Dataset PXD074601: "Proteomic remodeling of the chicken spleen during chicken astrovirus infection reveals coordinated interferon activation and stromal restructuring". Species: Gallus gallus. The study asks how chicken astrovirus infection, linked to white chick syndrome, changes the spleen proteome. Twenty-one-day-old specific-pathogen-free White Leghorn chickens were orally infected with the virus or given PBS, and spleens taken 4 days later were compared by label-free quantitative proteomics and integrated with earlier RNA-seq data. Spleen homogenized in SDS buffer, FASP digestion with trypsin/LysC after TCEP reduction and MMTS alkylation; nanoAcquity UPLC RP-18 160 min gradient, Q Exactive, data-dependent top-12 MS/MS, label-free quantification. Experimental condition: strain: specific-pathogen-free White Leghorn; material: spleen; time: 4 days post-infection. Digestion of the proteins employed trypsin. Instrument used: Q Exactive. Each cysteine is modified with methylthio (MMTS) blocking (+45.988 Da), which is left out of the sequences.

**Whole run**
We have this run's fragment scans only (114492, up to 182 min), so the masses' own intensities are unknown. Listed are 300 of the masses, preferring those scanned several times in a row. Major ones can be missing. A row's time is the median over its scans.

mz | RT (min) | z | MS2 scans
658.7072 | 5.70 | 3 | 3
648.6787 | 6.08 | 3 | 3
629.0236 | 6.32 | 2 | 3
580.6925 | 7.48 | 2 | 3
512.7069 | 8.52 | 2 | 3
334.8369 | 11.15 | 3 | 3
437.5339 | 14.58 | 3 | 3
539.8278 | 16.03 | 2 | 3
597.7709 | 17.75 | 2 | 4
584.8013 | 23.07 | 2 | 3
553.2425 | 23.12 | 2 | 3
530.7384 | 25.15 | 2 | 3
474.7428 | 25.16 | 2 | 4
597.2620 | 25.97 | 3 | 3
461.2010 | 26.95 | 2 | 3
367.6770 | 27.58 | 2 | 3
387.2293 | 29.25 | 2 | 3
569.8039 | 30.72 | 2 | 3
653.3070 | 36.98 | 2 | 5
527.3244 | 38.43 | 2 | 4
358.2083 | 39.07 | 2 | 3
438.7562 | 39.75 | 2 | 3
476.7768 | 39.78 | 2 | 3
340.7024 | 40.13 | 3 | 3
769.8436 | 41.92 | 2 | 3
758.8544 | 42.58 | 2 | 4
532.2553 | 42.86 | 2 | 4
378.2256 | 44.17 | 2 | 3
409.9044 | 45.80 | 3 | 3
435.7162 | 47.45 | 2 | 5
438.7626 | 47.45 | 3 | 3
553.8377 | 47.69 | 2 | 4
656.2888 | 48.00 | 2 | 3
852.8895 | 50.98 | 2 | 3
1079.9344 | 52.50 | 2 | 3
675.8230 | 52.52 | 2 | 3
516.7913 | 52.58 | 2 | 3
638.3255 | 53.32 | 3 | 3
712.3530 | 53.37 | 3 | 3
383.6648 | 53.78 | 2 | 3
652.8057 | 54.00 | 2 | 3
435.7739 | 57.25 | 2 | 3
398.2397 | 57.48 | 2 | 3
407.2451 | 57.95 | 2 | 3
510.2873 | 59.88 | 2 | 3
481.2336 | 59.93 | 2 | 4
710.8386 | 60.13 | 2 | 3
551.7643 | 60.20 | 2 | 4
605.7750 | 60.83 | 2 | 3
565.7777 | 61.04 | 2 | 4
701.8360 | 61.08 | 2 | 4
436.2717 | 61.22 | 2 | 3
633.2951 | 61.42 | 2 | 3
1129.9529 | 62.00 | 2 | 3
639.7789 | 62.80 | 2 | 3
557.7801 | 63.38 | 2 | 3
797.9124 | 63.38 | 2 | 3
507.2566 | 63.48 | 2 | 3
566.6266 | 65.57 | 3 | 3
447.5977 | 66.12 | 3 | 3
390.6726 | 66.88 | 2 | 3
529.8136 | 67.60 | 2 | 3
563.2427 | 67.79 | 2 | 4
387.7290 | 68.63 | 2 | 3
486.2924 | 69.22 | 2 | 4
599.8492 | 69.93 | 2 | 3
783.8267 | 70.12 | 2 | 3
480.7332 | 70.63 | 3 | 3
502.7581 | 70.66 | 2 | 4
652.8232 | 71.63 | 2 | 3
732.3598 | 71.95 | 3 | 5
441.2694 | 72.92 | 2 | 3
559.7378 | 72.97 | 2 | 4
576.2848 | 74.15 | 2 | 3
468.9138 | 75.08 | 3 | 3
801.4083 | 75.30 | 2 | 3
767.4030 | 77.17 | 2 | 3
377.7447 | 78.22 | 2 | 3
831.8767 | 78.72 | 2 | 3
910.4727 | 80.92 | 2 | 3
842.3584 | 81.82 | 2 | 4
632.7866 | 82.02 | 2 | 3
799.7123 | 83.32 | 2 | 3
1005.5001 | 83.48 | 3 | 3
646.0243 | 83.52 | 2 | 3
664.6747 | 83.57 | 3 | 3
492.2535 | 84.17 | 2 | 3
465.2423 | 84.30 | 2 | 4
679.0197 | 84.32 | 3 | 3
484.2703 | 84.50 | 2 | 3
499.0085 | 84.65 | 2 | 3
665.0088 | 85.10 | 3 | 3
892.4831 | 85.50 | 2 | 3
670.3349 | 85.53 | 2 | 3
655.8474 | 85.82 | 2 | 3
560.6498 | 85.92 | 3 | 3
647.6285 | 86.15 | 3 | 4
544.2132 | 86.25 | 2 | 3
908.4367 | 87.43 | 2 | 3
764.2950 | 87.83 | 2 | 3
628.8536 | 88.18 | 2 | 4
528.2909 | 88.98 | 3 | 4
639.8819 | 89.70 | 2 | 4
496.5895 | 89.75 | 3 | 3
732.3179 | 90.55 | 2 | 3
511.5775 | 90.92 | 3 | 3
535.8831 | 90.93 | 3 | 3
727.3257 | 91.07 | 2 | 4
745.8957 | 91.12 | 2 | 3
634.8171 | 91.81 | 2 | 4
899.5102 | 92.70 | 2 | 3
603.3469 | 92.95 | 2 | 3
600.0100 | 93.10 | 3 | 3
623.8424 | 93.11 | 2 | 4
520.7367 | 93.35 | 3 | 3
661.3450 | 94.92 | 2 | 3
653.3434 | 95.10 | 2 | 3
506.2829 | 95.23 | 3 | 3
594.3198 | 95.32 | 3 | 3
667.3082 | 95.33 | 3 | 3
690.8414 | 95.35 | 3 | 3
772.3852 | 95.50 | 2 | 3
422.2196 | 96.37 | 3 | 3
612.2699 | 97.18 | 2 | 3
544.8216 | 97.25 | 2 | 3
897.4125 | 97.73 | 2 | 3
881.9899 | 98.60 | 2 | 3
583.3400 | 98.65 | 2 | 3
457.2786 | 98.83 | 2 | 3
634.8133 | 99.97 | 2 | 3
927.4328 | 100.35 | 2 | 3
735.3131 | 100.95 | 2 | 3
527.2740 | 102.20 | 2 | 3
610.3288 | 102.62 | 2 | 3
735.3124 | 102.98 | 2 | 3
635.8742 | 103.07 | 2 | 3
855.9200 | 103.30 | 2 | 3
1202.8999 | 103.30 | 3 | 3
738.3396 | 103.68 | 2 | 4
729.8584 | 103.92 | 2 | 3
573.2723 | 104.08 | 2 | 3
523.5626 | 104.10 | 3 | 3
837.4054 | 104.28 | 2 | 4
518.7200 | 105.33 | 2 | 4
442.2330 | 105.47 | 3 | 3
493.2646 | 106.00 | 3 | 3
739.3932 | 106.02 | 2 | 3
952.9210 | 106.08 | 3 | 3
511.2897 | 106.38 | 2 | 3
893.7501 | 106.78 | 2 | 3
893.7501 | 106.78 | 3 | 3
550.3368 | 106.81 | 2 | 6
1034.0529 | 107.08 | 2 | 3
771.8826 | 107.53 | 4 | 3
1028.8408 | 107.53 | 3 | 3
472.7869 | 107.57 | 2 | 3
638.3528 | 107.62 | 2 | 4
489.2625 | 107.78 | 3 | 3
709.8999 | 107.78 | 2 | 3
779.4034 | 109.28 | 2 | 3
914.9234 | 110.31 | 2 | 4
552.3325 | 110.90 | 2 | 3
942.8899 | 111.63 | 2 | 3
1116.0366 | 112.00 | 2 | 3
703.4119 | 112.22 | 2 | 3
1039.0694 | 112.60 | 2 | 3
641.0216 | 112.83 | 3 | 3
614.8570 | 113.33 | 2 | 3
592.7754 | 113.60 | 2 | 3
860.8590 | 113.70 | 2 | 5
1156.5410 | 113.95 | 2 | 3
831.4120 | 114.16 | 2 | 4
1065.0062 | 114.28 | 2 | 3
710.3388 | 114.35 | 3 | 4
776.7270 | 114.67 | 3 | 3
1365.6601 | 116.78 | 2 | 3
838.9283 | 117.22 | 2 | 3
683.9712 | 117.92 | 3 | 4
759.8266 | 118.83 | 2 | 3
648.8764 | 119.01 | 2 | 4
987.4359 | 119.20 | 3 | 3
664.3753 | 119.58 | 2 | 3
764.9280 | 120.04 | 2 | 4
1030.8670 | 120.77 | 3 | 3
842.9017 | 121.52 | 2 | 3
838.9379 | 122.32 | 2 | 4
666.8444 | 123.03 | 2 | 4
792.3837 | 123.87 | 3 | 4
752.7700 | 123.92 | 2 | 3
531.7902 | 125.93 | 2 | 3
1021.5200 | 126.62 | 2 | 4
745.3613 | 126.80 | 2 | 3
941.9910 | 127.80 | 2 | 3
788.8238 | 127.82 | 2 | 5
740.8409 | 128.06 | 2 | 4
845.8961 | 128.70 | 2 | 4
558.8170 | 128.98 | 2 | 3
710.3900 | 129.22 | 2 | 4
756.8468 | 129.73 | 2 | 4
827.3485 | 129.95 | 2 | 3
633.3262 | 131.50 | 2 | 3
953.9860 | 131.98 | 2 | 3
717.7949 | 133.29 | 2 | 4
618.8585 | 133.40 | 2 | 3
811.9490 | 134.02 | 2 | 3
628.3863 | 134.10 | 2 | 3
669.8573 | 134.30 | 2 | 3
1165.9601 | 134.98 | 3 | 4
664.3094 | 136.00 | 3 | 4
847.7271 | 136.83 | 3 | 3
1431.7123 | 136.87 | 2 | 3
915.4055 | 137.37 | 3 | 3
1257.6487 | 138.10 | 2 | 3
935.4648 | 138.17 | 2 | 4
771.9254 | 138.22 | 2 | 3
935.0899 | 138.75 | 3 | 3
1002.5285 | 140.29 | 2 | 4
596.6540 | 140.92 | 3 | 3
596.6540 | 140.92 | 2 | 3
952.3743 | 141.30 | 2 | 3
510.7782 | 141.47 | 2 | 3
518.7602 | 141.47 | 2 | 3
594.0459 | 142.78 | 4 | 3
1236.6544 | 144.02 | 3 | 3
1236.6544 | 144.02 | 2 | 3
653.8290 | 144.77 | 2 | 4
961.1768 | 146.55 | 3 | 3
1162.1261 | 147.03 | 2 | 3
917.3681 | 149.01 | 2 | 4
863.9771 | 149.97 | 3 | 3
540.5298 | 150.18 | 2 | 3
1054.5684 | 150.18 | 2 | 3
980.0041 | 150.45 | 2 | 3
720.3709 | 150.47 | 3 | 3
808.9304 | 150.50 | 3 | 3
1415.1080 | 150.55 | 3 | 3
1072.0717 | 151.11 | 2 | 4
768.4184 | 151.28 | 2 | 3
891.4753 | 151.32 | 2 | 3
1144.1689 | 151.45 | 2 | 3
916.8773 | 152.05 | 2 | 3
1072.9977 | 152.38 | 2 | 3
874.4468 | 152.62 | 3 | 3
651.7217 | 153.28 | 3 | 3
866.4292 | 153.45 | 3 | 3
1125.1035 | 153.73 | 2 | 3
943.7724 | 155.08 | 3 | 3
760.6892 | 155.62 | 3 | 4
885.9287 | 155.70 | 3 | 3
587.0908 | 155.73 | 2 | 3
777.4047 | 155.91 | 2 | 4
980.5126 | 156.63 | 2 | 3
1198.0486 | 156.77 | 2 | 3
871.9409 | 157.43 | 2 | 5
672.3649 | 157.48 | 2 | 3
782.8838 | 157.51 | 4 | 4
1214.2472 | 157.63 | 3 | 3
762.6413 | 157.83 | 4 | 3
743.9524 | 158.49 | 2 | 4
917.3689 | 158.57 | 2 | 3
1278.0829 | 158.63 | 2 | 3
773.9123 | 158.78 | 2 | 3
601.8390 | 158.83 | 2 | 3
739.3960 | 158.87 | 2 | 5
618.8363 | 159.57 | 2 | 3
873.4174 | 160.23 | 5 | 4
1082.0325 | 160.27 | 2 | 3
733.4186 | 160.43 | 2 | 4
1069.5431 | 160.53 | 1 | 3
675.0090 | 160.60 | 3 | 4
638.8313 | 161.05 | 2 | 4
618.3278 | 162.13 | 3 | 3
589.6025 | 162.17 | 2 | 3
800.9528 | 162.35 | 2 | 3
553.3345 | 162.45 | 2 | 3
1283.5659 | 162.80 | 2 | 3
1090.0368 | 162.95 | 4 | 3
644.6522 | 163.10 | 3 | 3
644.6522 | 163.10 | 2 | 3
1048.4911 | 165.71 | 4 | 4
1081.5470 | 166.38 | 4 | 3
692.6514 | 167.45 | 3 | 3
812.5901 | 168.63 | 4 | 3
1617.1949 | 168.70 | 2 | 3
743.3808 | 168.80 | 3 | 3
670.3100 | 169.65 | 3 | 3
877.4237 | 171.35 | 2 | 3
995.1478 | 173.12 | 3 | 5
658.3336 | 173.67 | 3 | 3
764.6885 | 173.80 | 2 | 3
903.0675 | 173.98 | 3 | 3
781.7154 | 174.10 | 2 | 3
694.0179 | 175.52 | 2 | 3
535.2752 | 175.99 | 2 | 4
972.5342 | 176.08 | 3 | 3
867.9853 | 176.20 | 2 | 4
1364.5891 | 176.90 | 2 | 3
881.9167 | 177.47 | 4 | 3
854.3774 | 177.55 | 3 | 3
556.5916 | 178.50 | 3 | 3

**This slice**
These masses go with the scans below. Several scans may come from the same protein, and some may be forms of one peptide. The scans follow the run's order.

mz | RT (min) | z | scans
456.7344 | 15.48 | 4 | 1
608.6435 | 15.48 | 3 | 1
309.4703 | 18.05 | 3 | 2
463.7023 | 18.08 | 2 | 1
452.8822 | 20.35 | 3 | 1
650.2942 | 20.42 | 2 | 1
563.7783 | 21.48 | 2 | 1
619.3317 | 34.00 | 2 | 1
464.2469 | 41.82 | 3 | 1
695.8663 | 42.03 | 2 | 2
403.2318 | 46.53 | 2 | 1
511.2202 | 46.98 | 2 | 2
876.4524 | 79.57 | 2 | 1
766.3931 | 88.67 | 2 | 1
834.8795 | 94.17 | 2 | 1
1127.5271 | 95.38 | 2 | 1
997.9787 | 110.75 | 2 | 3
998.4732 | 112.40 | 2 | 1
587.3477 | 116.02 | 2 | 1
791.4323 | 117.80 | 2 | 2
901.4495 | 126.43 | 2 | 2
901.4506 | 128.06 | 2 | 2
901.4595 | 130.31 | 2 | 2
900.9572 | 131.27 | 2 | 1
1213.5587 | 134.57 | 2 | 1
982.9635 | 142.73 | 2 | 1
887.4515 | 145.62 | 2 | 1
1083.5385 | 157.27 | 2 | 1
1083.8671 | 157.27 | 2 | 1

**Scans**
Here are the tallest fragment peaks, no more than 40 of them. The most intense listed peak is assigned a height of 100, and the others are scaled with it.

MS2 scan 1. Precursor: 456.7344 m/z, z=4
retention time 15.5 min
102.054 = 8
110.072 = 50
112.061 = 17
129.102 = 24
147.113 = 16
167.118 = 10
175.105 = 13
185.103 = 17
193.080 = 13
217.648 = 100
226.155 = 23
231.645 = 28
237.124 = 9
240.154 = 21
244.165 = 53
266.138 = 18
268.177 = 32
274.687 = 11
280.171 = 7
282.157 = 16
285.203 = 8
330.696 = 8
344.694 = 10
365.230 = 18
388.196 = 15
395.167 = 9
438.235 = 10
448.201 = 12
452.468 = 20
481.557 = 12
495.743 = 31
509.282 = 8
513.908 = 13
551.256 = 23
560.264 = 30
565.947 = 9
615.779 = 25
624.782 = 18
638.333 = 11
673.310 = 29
Fragment matches:
Imm-E 102.054
Imm-H 110.072
y1-H2O 129.102
y1 147.113
y2-H2O 226.155
b4-NH3++ 231.645
b4++ 240.154
y2 244.165
b2-NH3 268.177
b5-NH3++ 280.171
b2 285.203
b6-NH3++ 344.694
b3-NH3 365.230
y6++ 388.196
internal-EHQ 395.167
y13+++ 481.557
y9++ 495.743
y4 509.282
y14+++ 513.908
y10-H2O++ 551.256
y10++ 560.264
y15+++ 565.947
y11-H2O++ 615.779
y11++ 624.782
y5 638.333
y12++ 673.310
Best candidate: KRPPPEEGSAHEHQPK 99%
From: Cyclin T1 (CCNT1, A0A8V0ZR75)

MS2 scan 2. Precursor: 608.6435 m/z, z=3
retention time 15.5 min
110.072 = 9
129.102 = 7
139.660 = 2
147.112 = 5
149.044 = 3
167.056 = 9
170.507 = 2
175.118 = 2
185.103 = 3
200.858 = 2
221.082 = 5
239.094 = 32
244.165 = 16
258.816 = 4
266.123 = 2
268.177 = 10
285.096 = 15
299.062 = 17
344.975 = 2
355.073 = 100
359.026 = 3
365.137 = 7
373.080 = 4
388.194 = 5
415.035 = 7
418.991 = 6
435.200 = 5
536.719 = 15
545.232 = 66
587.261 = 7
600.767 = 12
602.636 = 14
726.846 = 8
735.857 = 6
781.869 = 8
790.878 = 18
Same neutral mass as scan 1, in a different charge state and at about the same time. Shared peaks include that scan's y1, y2 and y6++.
Fragment matches:
Imm-H 110.072
y1-H2O 129.102
y1 147.112
y2 244.165
b2-NH3 268.177
y6++ 388.194
prec-H2O+++ 602.636
b13++ 726.846
b14-H2O++ 781.869
b14++ 790.878
Best candidate: KRPPPEEGSAHEHQPK 90%
From: Cyclin T1 (CCNT1, A0A8V0ZR75)

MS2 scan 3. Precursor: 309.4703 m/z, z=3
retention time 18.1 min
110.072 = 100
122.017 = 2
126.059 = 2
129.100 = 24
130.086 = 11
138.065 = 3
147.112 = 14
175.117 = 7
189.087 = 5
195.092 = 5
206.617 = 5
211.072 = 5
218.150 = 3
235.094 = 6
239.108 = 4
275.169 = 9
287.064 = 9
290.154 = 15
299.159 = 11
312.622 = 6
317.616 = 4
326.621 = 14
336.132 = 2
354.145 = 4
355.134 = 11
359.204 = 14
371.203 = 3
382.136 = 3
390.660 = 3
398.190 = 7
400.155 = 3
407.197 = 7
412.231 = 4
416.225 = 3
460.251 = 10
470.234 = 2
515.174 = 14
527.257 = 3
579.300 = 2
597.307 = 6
Fragment matches:
Imm-H 110.072
y1-NH3 130.086
y1 147.112
y4++ 206.617
y2 218.150
y3 275.169
b2 287.064
b5-H2O++ 317.616
b5++ 326.621
b6++ 355.134
b3-H2O 382.136
y4 412.231
b4 515.174
y5 527.257
Best candidate: HCLDHGAK 99%
From: Phosphoglycerate kinase (PGK, P51903)

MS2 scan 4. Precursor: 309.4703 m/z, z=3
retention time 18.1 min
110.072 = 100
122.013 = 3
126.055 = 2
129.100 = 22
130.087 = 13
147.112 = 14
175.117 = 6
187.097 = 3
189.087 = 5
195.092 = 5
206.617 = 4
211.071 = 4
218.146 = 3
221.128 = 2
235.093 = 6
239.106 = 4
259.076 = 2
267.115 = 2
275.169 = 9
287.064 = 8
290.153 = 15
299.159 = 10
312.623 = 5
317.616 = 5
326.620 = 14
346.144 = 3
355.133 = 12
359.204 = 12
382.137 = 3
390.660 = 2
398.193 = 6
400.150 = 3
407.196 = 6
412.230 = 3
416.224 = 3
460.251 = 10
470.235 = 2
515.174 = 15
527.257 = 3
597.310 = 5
Same precursor as scan 3 and at about the same time. Shared peaks include scan 3's b5++, b6++, y1, y2, y3, y4, y4++ and y5.
Fragment matches:
Imm-H 110.072
y1-NH3 130.087
y1 147.112
y4++ 206.617
y2 218.146
y3 275.169
b2 287.064
b5-H2O++ 317.616
b5++ 326.620
b6++ 355.133
b3-H2O 382.137
b3 400.150
y4 412.230
b4 515.174
y5 527.257
Best candidate: HCLDHGAK 99%
From: Phosphoglycerate kinase (PGK, P51903)

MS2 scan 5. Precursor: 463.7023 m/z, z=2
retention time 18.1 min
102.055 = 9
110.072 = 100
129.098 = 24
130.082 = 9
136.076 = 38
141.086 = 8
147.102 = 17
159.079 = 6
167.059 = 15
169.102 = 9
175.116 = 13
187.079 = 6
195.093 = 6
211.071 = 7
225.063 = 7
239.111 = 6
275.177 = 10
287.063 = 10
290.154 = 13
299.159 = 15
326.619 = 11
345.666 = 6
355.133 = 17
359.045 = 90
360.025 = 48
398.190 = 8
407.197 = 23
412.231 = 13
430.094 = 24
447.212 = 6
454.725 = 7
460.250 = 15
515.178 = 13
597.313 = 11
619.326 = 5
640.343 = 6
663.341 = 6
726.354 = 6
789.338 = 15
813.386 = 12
The same neutral mass as scan 3, in a different charge state and at about the same time. Recurring here: scan 3's b2, b4, b5++, b6++ and y4.
Fragment matches:
Imm-H 110.072
b2 287.063
b5++ 326.619
b6++ 355.133
y4 412.231
b4 515.178
y6 640.343
y7 789.338
Best candidate: HCLDHGAK 99%
From: Phosphoglycerate kinase (PGK, P51903)
Probably co-isolated: ISEHTPSR [z=2] - y4 460.250, y5 597.313, y6 726.354, y7 813.386

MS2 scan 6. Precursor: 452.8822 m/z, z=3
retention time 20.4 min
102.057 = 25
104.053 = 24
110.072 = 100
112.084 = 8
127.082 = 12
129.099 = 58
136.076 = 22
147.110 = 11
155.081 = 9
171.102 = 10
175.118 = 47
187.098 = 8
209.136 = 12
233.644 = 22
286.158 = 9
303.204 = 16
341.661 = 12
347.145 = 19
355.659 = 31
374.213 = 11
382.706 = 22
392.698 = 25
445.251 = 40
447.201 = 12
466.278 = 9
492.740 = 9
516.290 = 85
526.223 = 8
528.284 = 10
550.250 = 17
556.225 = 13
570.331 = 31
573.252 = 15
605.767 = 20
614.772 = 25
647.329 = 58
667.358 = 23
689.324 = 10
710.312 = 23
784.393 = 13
Fragment matches:
Imm-M 104.053
Imm-H 110.072
y1 175.118
b6-NH3++ 347.145
b6++ 355.659
y3 374.213
y7++ 392.698
y4 445.251
prec-NH3+++ 447.201
y9++ 492.740
y5 516.290
y10++ 550.250
b5-NH3 556.225
b5 573.252
y11-H2O++ 605.767
y11++ 614.772
y6 647.329
b6 710.312
y7 784.393
Best candidate: KEDAEHMAAAQR 99%
From: a variant or close relative of ARF guanine nucleotide exchange factor 1 (ARFGEF1, A0A8V0XC58)

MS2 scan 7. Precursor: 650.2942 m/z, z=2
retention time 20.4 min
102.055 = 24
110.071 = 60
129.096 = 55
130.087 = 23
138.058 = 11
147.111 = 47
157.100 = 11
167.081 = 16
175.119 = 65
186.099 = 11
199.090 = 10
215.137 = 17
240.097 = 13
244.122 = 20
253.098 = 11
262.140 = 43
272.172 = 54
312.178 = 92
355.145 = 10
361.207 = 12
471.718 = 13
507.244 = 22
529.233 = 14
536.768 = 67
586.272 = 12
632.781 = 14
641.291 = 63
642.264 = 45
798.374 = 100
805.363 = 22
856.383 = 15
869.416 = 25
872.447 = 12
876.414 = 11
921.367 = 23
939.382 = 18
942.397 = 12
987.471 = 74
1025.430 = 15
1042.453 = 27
Fragment matches:
a1 102.055
Imm-H 110.071
y1-NH3 130.087
y1 147.111
a2 215.137
y2 262.140
y3 361.207
y8++ 471.718
y9++ 529.233
prec-H2O++ 641.291
y7 805.363
b8-H2O 921.367
b8 939.382
Best candidate: ELDHNTNDVDK 95%
From: ARF guanine nucleotide exchange factor 1 (ARFGEF1, A0A8V0XC58)

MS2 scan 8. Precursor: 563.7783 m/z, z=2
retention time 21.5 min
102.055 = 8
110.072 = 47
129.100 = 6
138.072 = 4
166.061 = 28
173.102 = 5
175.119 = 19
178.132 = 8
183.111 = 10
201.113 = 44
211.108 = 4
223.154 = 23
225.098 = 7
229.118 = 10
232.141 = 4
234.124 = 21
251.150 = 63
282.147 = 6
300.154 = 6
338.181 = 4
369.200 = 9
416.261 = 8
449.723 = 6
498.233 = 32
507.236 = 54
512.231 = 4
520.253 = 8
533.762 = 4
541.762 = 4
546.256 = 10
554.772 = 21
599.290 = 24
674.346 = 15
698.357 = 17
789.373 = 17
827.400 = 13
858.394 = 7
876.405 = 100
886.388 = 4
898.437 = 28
Fragment matches:
a1 102.055
Imm-H 110.072
y1 175.119
b2-H2O 211.108
b2 229.118
y2 232.141
b3-H2O 282.147
b3 300.154
y3 369.200
y8++ 449.723
prec-H2O++ 554.772
y5 599.290
y6 698.357
y7 827.400
y8 898.437
Best candidate: EVAEVTEHGR 99%
From: Neuroguidin (LOC100857859, A0A8V0XM85)
Probably co-isolated: LHSDEEAAVR [z=2] - b2 251.150, b3 338.181, y4 416.261, y6 674.346, y7 789.373, y8 876.405

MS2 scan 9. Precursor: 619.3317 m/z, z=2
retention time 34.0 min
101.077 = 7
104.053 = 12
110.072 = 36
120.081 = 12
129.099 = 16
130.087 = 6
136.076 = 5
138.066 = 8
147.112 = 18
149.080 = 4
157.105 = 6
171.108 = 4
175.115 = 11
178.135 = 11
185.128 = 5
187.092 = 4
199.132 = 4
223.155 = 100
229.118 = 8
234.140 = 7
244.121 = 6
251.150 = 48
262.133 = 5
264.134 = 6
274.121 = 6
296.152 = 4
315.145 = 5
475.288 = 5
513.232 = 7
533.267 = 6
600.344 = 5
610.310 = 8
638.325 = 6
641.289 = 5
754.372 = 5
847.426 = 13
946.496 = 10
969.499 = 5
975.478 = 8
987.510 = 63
Fragment matches:
Imm-H 110.072
y1-NH3 130.087
y1 147.112
a2 223.155
b2 251.150
y4 475.288
internal-PTQAD 513.232
internal-PTQADQ 641.289
y9-H2O 969.499
y9 987.510
Best candidate: HIPTQADQLSK 90%
From: ARF guanine nucleotide exchange factor 1 (ARFGEF1, A0A8V0XC58)

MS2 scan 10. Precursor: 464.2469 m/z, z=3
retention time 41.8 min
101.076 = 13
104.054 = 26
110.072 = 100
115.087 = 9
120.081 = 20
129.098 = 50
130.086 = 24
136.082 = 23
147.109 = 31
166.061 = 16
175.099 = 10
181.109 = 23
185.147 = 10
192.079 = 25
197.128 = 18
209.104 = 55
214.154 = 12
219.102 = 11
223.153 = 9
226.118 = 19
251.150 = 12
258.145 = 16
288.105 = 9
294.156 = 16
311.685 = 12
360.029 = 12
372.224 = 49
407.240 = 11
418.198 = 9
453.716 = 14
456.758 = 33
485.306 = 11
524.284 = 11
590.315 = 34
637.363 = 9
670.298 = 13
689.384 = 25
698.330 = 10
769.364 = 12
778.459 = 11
Fragment matches:
Imm-M 104.054
Imm-H 110.072
y1-NH3 130.086
a2 181.109
b2 209.104
internal-HL-CO 223.153
internal-PQ 226.118
internal-HL 251.150
y2-NH3 258.145
internal-GVH 294.156
y5++ 311.685
y3 372.224
internal-GVHL 407.240
b9++ 453.716
y4 485.306
b7 670.298
b8 769.364
y7 778.459
Best candidate: AHSSMVGVHLPQK 99%
From: Phosphoglycerate kinase (PGK, P51903)

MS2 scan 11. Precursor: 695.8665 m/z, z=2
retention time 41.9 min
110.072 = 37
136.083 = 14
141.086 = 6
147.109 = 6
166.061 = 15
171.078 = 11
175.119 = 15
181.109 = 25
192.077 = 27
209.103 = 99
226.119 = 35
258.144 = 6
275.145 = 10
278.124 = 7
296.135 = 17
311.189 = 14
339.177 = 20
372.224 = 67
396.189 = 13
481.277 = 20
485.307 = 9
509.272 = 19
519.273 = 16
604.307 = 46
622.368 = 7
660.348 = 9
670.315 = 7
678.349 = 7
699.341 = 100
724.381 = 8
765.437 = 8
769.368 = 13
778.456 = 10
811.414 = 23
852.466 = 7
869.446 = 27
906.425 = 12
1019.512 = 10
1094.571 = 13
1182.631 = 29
Same neutral mass as scan 10, at another charge and at about the same time. The peaks in common include scan 10's b2, b8, y3, y4 and y7.
Fragment matches:
Imm-H 110.072
a2 181.109
b2 209.103
internal-PQ 226.119
y2-NH3 258.144
b3-H2O 278.124
b3 296.135
y3 372.224
y4 485.307
y5 622.368
y12++ 660.348
b8 769.368
y7 778.456
b9 906.425
b10 1019.512
y11 1182.631
Best candidate: AHSSMVGVHLPQK 99%
From: Phosphoglycerate kinase (PGK, P51903)

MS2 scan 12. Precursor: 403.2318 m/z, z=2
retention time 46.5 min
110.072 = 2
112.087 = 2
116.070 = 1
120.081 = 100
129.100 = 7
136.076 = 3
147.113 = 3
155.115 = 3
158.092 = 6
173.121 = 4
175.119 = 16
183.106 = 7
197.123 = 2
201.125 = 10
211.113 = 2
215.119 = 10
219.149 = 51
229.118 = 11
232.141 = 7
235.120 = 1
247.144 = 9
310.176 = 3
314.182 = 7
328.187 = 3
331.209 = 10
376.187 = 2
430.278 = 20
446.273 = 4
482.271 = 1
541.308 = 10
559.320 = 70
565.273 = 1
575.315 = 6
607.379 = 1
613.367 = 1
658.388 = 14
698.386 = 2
Fragment matches:
Imm-R-NH3 112.087
Imm-F 120.081
y1-NH3 158.092
y1 175.119
internal-VE-CO 201.125
a2 219.149
internal-VE 229.118
y2 232.141
b2 247.144
internal-VEV-H2O 310.176
y3-NH3 314.182
internal-VEV 328.187
y3 331.209
b3 376.187
y4 430.278
y5-H2O 541.308
y5 559.320
y6 658.388
Best candidate: FVEVVGR 99%
From: Phosphoglycerate kinase (PGK, P51903)

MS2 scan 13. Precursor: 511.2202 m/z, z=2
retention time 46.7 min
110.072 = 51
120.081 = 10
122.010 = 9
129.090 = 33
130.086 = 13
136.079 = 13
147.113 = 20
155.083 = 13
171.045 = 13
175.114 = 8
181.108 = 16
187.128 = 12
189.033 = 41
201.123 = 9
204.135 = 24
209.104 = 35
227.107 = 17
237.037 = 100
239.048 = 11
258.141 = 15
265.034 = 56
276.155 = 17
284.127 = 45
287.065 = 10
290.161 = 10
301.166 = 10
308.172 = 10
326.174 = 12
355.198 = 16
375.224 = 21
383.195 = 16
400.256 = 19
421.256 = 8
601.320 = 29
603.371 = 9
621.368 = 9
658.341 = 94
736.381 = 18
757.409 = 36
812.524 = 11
Fragment matches:
y1-NH3 130.086
y1 147.113
internal-GP 155.083
a2 237.037
b2 265.034
y2 276.155
internal-GPE 284.127
y5++ 301.166
internal-PEV 326.174
y3 375.224
internal-VGPE 383.195
y5 601.320
y6 658.341
y7 757.409
Best candidate: DCVGPEVEK 99%
From: Phosphoglycerate kinase (PGK, P51903)
Probably co-isolated: HAVLLSPVGK [z=2] - y2 204.135, b2 209.104, b3 308.172, y4 400.256, b4 421.256, b6 621.368, y8 812.524

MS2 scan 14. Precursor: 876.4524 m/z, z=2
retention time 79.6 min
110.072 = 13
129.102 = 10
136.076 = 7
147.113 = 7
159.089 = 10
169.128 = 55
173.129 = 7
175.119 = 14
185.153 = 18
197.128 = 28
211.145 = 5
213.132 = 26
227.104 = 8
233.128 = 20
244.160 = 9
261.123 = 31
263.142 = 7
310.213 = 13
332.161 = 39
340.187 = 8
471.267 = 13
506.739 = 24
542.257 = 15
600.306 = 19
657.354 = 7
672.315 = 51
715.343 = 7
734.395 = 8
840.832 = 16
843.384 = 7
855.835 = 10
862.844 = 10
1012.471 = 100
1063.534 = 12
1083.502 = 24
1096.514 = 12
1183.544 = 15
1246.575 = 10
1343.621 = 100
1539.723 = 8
Fragment matches:
Imm-Y 136.076
y1 175.119
internal-VP 197.128
internal-EP 227.104
internal-PY-CO 233.128
internal-PY 261.123
b3 310.213
internal-PYA 332.161
y4 471.267
y9++ 506.739
y10++ 542.257
y5 600.306
y12++ 672.315
y6 715.343
y9 1012.471
y10 1083.502
y11 1246.575
y12 1343.621
y14 1539.723
Best candidate: LVPVPYAPAEDEPQAR 99%
From: Neuroguidin (LOC100857859, A0A8V0XM85)

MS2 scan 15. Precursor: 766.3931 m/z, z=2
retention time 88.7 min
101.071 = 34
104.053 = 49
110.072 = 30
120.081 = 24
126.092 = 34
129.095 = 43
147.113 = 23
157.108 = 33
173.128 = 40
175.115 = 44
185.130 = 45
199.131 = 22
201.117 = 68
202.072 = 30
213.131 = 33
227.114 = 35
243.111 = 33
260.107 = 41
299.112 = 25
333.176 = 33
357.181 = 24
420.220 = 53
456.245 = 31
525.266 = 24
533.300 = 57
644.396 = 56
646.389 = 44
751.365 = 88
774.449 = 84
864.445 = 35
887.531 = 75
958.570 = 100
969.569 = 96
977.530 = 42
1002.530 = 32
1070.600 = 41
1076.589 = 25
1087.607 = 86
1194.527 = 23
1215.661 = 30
Fragment matches:
Imm-Q 101.071
y1-H2O 157.108
y4 420.220
y5 533.300
y6 646.389
y7 774.449
y8 887.531
y9 958.570
y10 1087.607
y11 1215.661
Best candidate: SN[+0.9840]NQEALQILSSAR 50%; else SNN[+0.9840]QEALQILSSAR 20%; else SNNQEALQILSSAR as its M+1 isotope 15%
From: Tetratricopeptide repeat protein 27 (TTC27, Q5F3K0)

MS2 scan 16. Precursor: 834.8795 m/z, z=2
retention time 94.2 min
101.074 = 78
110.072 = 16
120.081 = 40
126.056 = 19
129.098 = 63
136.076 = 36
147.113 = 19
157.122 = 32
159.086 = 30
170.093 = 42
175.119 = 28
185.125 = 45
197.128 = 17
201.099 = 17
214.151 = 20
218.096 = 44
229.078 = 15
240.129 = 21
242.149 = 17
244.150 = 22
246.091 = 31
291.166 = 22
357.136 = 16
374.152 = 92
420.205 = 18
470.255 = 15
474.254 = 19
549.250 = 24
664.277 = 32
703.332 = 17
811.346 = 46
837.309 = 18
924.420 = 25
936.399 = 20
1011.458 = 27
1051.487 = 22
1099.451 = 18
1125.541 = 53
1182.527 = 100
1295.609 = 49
Fragment matches:
Imm-F 120.081
y1 147.113
a2 218.096
internal-QI 242.149
b2 246.091
y3 291.166
b3 374.152
y4 420.205
y5 549.250
y6 664.277
y13-H2O++ 703.332
y7 811.346
y9 1011.458
y11 1182.527
y12 1295.609
Best candidate: NMQIGNSLFDEEGSK 99%
From: Phosphoglycerate kinase (PGK, P51903)

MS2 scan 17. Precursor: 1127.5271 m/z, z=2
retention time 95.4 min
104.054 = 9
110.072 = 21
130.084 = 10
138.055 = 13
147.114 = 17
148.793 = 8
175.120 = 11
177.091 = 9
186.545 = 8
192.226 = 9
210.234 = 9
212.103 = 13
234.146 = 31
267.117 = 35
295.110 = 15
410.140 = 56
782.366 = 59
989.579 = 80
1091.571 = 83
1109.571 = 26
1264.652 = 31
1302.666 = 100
Fragment matches:
Imm-M 104.054
y1-NH3 130.084
y1 147.114
internal-NP 212.103
y2 234.146
a2 267.117
b2 295.110
b3 410.140
y7 782.366
y10 1091.571
y12 1302.666
Best candidate: MYDLNSNNPNPVINYDGVSK 90%
From: Target of rapamycin complex subunit lst8 (MLST8, A0A8V0Z4H5)

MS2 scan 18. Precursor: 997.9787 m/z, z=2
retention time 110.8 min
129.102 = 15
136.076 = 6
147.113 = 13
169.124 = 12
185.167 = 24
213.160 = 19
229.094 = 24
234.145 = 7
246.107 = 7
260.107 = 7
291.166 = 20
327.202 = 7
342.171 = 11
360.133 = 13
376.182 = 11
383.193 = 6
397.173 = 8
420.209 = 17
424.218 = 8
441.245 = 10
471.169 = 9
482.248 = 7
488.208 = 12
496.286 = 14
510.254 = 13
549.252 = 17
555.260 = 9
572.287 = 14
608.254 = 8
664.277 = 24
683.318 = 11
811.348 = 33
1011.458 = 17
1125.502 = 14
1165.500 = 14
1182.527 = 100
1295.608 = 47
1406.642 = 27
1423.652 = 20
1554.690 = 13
Against scan 16, the neutral mass is about 326.20 Da heavier. Recurring here: that scan's y3, y4, y5, y6, y7, y9, y11 and y12. Moved by the same mass: scan 16's b2 to 572.287 (b5 here).
Fragment matches:
y1-H2O 129.102
y1 147.113
a2 185.167
b2 213.160
internal-NN 229.094
y2 234.145
internal-MQ 260.107
y3 291.166
b3 327.202
internal-NNM 360.133
y4 420.209
b4-NH3 424.218
b4 441.245
y5 549.252
b5-NH3 555.260
b5 572.287
y6 664.277
b6-NH3 683.318
y7 811.348
y9 1011.458
y10 1125.502
y11-NH3 1165.500
y11 1182.527
y12 1295.608
y13-NH3 1406.642
y13 1423.652
y14 1554.690
Best candidate: VLNNMQIGNSLFDEEGSK 99%
From: Phosphoglycerate kinase (PGK, P51903)

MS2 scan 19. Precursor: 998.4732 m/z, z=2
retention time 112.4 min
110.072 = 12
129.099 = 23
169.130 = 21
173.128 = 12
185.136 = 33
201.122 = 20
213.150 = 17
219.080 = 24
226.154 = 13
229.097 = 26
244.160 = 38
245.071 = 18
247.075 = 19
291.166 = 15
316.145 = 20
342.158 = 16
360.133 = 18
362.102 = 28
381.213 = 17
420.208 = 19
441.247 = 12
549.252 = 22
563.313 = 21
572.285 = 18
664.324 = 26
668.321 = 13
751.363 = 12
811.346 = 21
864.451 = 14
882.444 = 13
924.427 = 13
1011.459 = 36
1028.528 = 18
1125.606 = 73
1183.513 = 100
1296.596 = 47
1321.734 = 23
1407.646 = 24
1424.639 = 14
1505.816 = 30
Against scan 18, this peptide measures about 0.99 Da heavier. Shared peaks include scan 18's b4, b5, y3, y4, y5, y7 and y9. Shifted by that mass: that scan's y11 to 1183.513, y12 to 1296.596, y13 to 1424.639.
Fragment matches:
y3 291.166
internal-NNM 360.133
y4 420.208
b4 441.247
y5 549.252
b5 572.285
y7 811.346
y8 924.427
y9 1011.459
y11 1183.513
y12 1296.596
y13 1424.639
Best candidate: VLNNMQIGN[+0.9840]SLFDEEGSK 98%
From: Phosphoglycerate kinase (PGK, P51903)

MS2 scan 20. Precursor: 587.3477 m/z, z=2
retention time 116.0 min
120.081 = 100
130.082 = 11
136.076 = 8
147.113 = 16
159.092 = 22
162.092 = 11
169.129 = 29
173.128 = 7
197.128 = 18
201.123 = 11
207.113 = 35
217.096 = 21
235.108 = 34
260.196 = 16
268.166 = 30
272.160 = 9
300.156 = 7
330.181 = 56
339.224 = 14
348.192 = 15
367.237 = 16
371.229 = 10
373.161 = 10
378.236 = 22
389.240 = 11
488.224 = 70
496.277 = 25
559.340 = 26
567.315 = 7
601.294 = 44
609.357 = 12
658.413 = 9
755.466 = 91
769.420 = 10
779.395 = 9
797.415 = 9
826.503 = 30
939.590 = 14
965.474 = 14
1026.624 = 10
Fragment matches:
Imm-F 120.081
y1 147.113
internal-SL-CO 173.128
internal-PV 197.128
internal-SL 201.123
a2 207.113
b2-H2O 217.096
b2 235.108
y2 260.196
internal-APV 268.166
internal-SLA 272.160
internal-AVE 300.156
b3-H2O 330.181
b3 348.192
internal-PVAV 367.237
y3-H2O 371.229
y7++ 378.236
y3 389.240
internal-PVAVE 496.277
y5 559.340
internal-PVAVEL 609.357
y6 658.413
y7 755.466
y8 826.503
y9 939.590
y10 1026.624
Best candidate: FSLAPVAVELK 99%
From: a variant or close relative of Phosphoglycerate kinase (PGK, P51903)
Probably co-isolated: RTDDIPVWDQEFLK [z=3] - b5 601.294, y6 779.395, b7 797.415, y7 965.474

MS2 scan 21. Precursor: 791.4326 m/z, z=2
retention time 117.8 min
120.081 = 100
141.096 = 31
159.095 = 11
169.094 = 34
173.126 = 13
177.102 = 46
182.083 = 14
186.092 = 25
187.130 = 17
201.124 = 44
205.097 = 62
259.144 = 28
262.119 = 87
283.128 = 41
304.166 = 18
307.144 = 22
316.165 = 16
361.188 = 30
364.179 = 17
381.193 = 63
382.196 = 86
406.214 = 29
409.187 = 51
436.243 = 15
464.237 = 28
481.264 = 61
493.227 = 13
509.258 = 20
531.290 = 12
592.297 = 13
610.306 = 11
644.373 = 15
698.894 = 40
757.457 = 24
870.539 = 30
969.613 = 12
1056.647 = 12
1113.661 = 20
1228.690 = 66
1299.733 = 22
Fragment matches:
y4 531.290
y5 644.373
y13++ 698.894
y6 757.457
y7 870.539
y8 969.613
y9 1056.647
y10 1113.661
y11 1228.690
y12 1299.733
Best candidate: ANPADGSVILLENLR 99%
From: Phosphoglycerate kinase (PGK, P51903) (or a close relative)

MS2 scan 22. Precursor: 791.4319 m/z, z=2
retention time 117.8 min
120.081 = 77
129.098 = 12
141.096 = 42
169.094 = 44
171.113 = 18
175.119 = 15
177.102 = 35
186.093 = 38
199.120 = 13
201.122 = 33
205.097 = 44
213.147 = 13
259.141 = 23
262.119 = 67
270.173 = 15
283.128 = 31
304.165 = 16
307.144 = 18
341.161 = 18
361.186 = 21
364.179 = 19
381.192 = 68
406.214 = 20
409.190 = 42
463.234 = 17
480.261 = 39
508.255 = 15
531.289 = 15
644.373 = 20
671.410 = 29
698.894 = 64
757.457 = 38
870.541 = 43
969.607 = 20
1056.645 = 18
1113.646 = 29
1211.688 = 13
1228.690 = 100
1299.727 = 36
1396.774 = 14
The same precursor as scan 21 and at about the same time. Recurring here: that scan's y5, y6, y7, y8, y9, y11, y12 and y13++.
Fragment matches:
y1 175.119
y4 531.289
y5 644.373
y13++ 698.894
y6 757.457
y7 870.541
y8 969.607
y9 1056.645
y11 1228.690
y12 1299.727
y13 1396.774
Best candidate: ANPADGSVILLENLR 99%
From: Phosphoglycerate kinase (PGK, P51903) (or a close relative)

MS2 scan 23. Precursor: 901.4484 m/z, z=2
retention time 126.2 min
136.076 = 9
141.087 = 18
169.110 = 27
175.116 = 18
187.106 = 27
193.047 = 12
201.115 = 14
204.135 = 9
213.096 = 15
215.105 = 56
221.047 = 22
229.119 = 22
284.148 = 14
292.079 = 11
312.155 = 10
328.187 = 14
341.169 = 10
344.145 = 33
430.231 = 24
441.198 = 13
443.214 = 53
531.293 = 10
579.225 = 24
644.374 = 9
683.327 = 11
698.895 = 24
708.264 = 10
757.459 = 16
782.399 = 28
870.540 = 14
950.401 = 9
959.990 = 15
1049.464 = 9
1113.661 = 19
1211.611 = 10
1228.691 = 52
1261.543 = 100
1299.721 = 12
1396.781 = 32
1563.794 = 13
Relative to scan 21, the neutral mass is about 220.03 Da heavier. Recurring here: scan 21's y4, y5, y6, y7, y10, y11, y12 and y13++.
Fragment matches:
a2 193.047
b3 292.079
y4 531.293
y5 644.374
y13++ 698.895
y6 757.459
y7 870.540
y10 1113.661
y11 1228.691
y12 1299.721
y13 1396.781
Best candidate: ACANPADGSVILLENLR 99%
From: Phosphoglycerate kinase (PGK, P51903) (or a close relative)

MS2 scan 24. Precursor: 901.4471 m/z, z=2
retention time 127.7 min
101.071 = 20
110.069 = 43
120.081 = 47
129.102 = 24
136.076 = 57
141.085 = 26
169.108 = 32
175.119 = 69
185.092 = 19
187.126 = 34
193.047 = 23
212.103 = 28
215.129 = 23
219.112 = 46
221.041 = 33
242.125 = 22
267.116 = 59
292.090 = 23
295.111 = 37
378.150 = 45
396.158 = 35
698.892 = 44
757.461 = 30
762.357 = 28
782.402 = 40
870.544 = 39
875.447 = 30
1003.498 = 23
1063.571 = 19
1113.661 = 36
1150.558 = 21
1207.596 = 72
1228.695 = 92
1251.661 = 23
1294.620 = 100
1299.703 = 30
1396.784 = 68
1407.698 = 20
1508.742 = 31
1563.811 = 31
Same precursor as scan 23, but 2 min later. Recurring here: scan 23's y6, y7, y10, y11, y13 and y13++.
Fragment matches:
y1 175.119
a2 193.047
b2 221.041
y13++ 698.892
y6 757.461
y7 870.544
y10 1113.661
y11 1228.695
y13 1396.784
Best candidate: ACANPADGSVILLENLR 99%
From: Phosphoglycerate kinase (PGK, P51903) (or a close relative)

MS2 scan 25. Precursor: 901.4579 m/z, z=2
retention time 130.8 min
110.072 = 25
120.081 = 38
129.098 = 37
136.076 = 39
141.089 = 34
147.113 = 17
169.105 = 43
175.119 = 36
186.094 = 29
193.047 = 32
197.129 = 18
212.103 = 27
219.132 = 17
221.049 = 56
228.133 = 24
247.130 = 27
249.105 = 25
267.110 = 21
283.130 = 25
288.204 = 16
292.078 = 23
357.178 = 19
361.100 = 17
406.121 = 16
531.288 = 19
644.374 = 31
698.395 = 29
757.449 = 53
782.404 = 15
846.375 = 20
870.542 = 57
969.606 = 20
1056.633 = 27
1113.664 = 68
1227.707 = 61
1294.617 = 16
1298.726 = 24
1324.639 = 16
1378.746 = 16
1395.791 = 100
Fragment matches:
y1 175.119
a2 193.047
internal-NP 212.103
internal-NL 228.133
y2 288.204
b3 292.078
internal-LEN 357.178
b4 406.121
y4 531.288
y5 644.374
y13++ 698.395
y6 757.449
y7 870.542
y8 969.606
y9 1056.633
y10 1113.664
y11 1227.707
y12 1298.726
y13-NH3 1378.746
y13 1395.791
Best candidate: ACANPANGSVILLENLR as its M+1 isotope 99%
From: Phosphoglycerate kinase (PGK, P51903)

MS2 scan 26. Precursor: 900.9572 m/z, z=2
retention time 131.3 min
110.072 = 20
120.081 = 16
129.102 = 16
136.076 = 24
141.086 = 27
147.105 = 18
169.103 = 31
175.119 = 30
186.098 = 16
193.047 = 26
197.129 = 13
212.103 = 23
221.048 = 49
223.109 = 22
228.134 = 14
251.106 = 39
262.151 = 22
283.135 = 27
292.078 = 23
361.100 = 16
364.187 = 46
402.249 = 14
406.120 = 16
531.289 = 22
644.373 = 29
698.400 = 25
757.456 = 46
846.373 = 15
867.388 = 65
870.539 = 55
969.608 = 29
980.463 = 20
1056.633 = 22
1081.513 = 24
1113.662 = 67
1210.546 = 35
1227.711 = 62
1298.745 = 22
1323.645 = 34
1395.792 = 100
Fragment matches:
y1 175.119
a2 193.047
internal-NP 212.103
internal-NL 228.134
b3 292.078
y3 402.249
b4 406.120
y4 531.289
y5 644.373
y13++ 698.400
y6 757.456
y7 870.539
y8 969.608
y9 1056.633
y10 1113.662
y11 1227.711
y12 1298.745
y13 1395.792
Best candidate: ACANPANGSVILLENLR 99%
From: Phosphoglycerate kinase (PGK, P51903)

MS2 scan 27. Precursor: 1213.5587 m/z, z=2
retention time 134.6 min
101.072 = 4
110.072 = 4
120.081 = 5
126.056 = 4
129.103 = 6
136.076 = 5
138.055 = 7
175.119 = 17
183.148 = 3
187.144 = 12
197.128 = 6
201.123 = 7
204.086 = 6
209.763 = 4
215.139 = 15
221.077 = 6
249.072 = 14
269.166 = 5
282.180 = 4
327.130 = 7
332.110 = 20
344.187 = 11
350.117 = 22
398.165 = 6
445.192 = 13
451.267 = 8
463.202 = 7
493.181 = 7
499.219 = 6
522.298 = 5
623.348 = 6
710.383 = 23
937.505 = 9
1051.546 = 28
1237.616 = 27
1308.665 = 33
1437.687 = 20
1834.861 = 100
Fragment matches:
Imm-Y 136.076
y1 175.119
internal-TL-CO 187.144
internal-TL-H2O 197.128
internal-VT 201.123
internal-TL 215.139
a2 221.077
b2 249.072
internal-PDN 327.130
b3-H2O 332.110
b3 350.117
internal-PDNA 398.165
b4-H2O 445.192
y3 451.267
b4 463.202
y4 522.298
y5 623.348
y6 710.383
y8 937.505
y9 1051.546
y10 1237.616
y11 1308.665
y12 1437.687
y16 1834.861
Best candidate: CVTLEPDNAEAWNNLSTAYIR 99%
From: Tetratricopeptide repeat protein 27 (TTC27, Q5F3K0)

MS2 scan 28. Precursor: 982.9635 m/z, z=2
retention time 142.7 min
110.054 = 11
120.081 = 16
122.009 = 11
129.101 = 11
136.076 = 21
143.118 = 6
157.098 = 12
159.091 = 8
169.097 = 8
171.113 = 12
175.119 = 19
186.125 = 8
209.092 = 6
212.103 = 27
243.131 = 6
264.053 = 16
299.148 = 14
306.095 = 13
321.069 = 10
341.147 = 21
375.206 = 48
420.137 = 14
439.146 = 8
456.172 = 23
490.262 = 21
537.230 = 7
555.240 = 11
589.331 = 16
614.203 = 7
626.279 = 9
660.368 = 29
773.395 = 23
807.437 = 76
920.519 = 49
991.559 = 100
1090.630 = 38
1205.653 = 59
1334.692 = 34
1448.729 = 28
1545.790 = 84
Fragment matches:
Imm-F 120.081
a2 129.101
internal-VA-CO 143.118
b2 157.098
internal-VA 171.113
y1 175.119
internal-NP 212.103
b3 306.095
internal-GCN 321.069
internal-PNE 341.147
b4 420.137
internal-PNED 456.172
y4 490.262
internal-PNEDV 555.240
y5 589.331
b6-NH3 614.203
internal-PNEDVA 626.279
y6 660.368
y14++ 773.395
y7 807.437
y8 920.519
y9 991.559
y10 1090.630
y11 1205.653
y12 1334.692
y13 1448.729
y14 1545.790
Best candidate: VGCNPNEDVAIFAVDSLR 99%
From: ARF guanine nucleotide exchange factor 1 (ARFGEF1, A0A8V0XC58)

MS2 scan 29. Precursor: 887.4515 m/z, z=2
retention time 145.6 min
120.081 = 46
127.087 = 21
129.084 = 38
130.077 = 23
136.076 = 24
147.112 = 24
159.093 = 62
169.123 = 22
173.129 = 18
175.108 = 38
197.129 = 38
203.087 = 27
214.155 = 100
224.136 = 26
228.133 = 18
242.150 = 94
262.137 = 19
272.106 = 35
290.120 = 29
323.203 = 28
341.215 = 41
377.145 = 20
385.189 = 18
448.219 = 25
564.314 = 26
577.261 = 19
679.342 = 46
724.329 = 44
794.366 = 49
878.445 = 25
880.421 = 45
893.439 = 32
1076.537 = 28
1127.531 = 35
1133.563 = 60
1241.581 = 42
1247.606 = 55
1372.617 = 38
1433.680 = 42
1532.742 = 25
Fragment matches:
Imm-F 120.081
y1 147.112
Imm-W 159.093
internal-PV 197.129
a2 214.155
b2-H2O 224.136
b2 242.150
y2 262.137
b3-H2O 323.203
b3 341.215
y3 448.219
y4 577.261
y5 724.329
prec-H2O++ 878.445
y7 880.421
y9 1076.537
y10 1133.563
y11 1247.606
y12 1433.680
y13 1532.742
Best candidate: QIVWNGPVGVFEWDK 99%
From: Phosphoglycerate kinase (PGK, P51903)

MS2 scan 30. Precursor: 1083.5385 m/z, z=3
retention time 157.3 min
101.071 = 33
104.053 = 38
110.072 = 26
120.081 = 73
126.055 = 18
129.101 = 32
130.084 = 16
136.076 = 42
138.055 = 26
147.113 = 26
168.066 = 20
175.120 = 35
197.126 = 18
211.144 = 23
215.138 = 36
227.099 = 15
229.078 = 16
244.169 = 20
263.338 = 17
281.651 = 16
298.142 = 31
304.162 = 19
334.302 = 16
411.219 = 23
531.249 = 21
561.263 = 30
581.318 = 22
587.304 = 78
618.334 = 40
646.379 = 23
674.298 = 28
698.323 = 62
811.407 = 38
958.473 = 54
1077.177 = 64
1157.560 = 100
Fragment matches:
Imm-Q 101.071
Imm-M 104.053
Imm-H 110.072
Imm-F 120.081
Imm-Y 136.076
y1 175.120
y2 304.162
y4 561.263
b10++ 587.304
b5 618.334
y5 698.323
y6 811.407
y7 958.473
y9 1157.560
Best candidate: RGIQYLQEQGMLGSTAEDIAQFLHQEER as its M+1 isotope 90%
From: a variant or close relative of ARF guanine nucleotide exchange factor 1 (ARFGEF1, A0A8V0XC58)

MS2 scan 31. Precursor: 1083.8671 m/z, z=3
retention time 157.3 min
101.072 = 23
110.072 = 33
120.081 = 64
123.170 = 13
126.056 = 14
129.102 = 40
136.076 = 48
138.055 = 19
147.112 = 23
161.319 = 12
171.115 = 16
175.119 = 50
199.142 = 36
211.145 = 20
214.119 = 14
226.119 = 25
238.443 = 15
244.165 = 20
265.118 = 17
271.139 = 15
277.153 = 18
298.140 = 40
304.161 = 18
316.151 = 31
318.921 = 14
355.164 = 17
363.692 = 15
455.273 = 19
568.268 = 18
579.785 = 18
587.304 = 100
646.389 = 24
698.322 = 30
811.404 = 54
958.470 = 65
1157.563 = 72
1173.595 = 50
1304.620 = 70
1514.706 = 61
Fragment matches:
Imm-Q 101.072
Imm-H 110.072
Imm-F 120.081
Imm-Y 136.076
y1 175.119
internal-YL 277.153
y2 304.161
b4 455.273
b10++ 587.304
y5 698.322
y6 811.404
y7 958.470
y9 1157.563
b10 1173.595
b11 1304.620
y12 1514.706
Best candidate: RGIQYLQEQGMLGSTAEDIAQFLHQEER as its M+2 isotope 90%
From: a variant or close relative of ARF guanine nucleotide exchange factor 1 (ARFGEF1, A0A8V0XC58)

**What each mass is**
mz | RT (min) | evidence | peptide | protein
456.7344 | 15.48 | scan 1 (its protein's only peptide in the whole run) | KRPPPEEGSAHEHQPK | CCNT1 (rests on one peptide)
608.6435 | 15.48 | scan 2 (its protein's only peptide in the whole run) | KRPPPEEGSAHEHQPK | CCNT1 (rests on one peptide)
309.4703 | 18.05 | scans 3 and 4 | HCLDHGAK | PGK
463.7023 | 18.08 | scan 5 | HCLDHGAK | PGK
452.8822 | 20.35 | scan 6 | KEDAEHMAAAQR | a variant or close relative of ARFGEF1
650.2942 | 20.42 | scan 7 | ELDHNTNDVDK | ARFGEF1
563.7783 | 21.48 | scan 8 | EVAEVTEHGR | Neuroguidin (A0A8V0XM85)
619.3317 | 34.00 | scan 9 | HIPTQADQLSK | ARFGEF1
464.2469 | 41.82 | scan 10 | AHSSMVGVHLPQK | PGK
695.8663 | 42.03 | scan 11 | AHSSMVGVHLPQK | PGK
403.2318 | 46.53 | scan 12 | FVEVVGR | PGK
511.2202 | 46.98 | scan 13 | DCVGPEVEK | PGK
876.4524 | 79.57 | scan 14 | LVPVPYAPAEDEPQAR | Neuroguidin (A0A8V0XM85)
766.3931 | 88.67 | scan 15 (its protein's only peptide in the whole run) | SN[+0.9840]NQEALQILSSAR (uncertain) | TTC27 (rests on one peptide)
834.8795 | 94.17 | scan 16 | NMQIGNSLFDEEGSK | PGK
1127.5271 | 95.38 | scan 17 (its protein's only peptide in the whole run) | MYDLNSNNPNPVINYDGVSK | MLST8 (rests on one peptide)
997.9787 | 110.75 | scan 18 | VLNNMQIGNSLFDEEGSK | PGK
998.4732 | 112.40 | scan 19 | VLNNMQIGN[+0.9840]SLFDEEGSK | PGK
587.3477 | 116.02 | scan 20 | FSLAPVAVELK | a variant or close relative of PGK
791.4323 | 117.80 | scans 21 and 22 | ANPADGSVILLENLR | PGK (or a close relative)
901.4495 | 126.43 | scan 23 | ACANPADGSVILLENLR | PGK (or a close relative)
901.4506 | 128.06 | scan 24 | ACANPADGSVILLENLR | PGK (or a close relative)
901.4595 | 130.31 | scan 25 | ACANPANGSVILLENLR as its M+1 isotope | PGK
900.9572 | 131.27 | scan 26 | ACANPANGSVILLENLR | PGK
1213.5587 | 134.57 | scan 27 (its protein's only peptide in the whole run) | CVTLEPDNAEAWNNLSTAYIR | TTC27 (rests on one peptide)
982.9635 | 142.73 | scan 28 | VGCNPNEDVAIFAVDSLR | ARFGEF1
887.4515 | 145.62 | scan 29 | QIVWNGPVGVFEWDK | PGK
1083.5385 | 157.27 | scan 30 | RGIQYLQEQGMLGSTAEDIAQFLHQEER as its M+1 isotope | a variant or close relative of ARFGEF1
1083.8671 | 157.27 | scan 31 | RGIQYLQEQGMLGSTAEDIAQFLHQEER as its M+2 isotope | a variant or close relative of ARFGEF1

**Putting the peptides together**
- Scans 3, 4, 5, 10, 11, 12, 13, 16, 18, 19, 20, 21, 22, 23, 24, 25, 26 and 29: 11 peptides of Phosphoglycerate kinase (PGK, P51903) or of its close relatives.
- Scans 6, 7, 9, 28, 30 and 31: 5 peptides of ARF guanine nucleotide exchange factor 1 (ARFGEF1, A0A8V0XC58) or of its close relatives.
- Scans 8 and 14: 2 peptides of Neuroguidin (LOC100857859, A0A8V0XM85). These scans cover residues 17-26 and 161-176 of its 296 residues.
- Scans 15 and 27: 2 peptides of Tetratricopeptide repeat protein 27 (TTC27, Q5F3K0). These scans cover residues 588-608 and 780-793 of its 844 residues.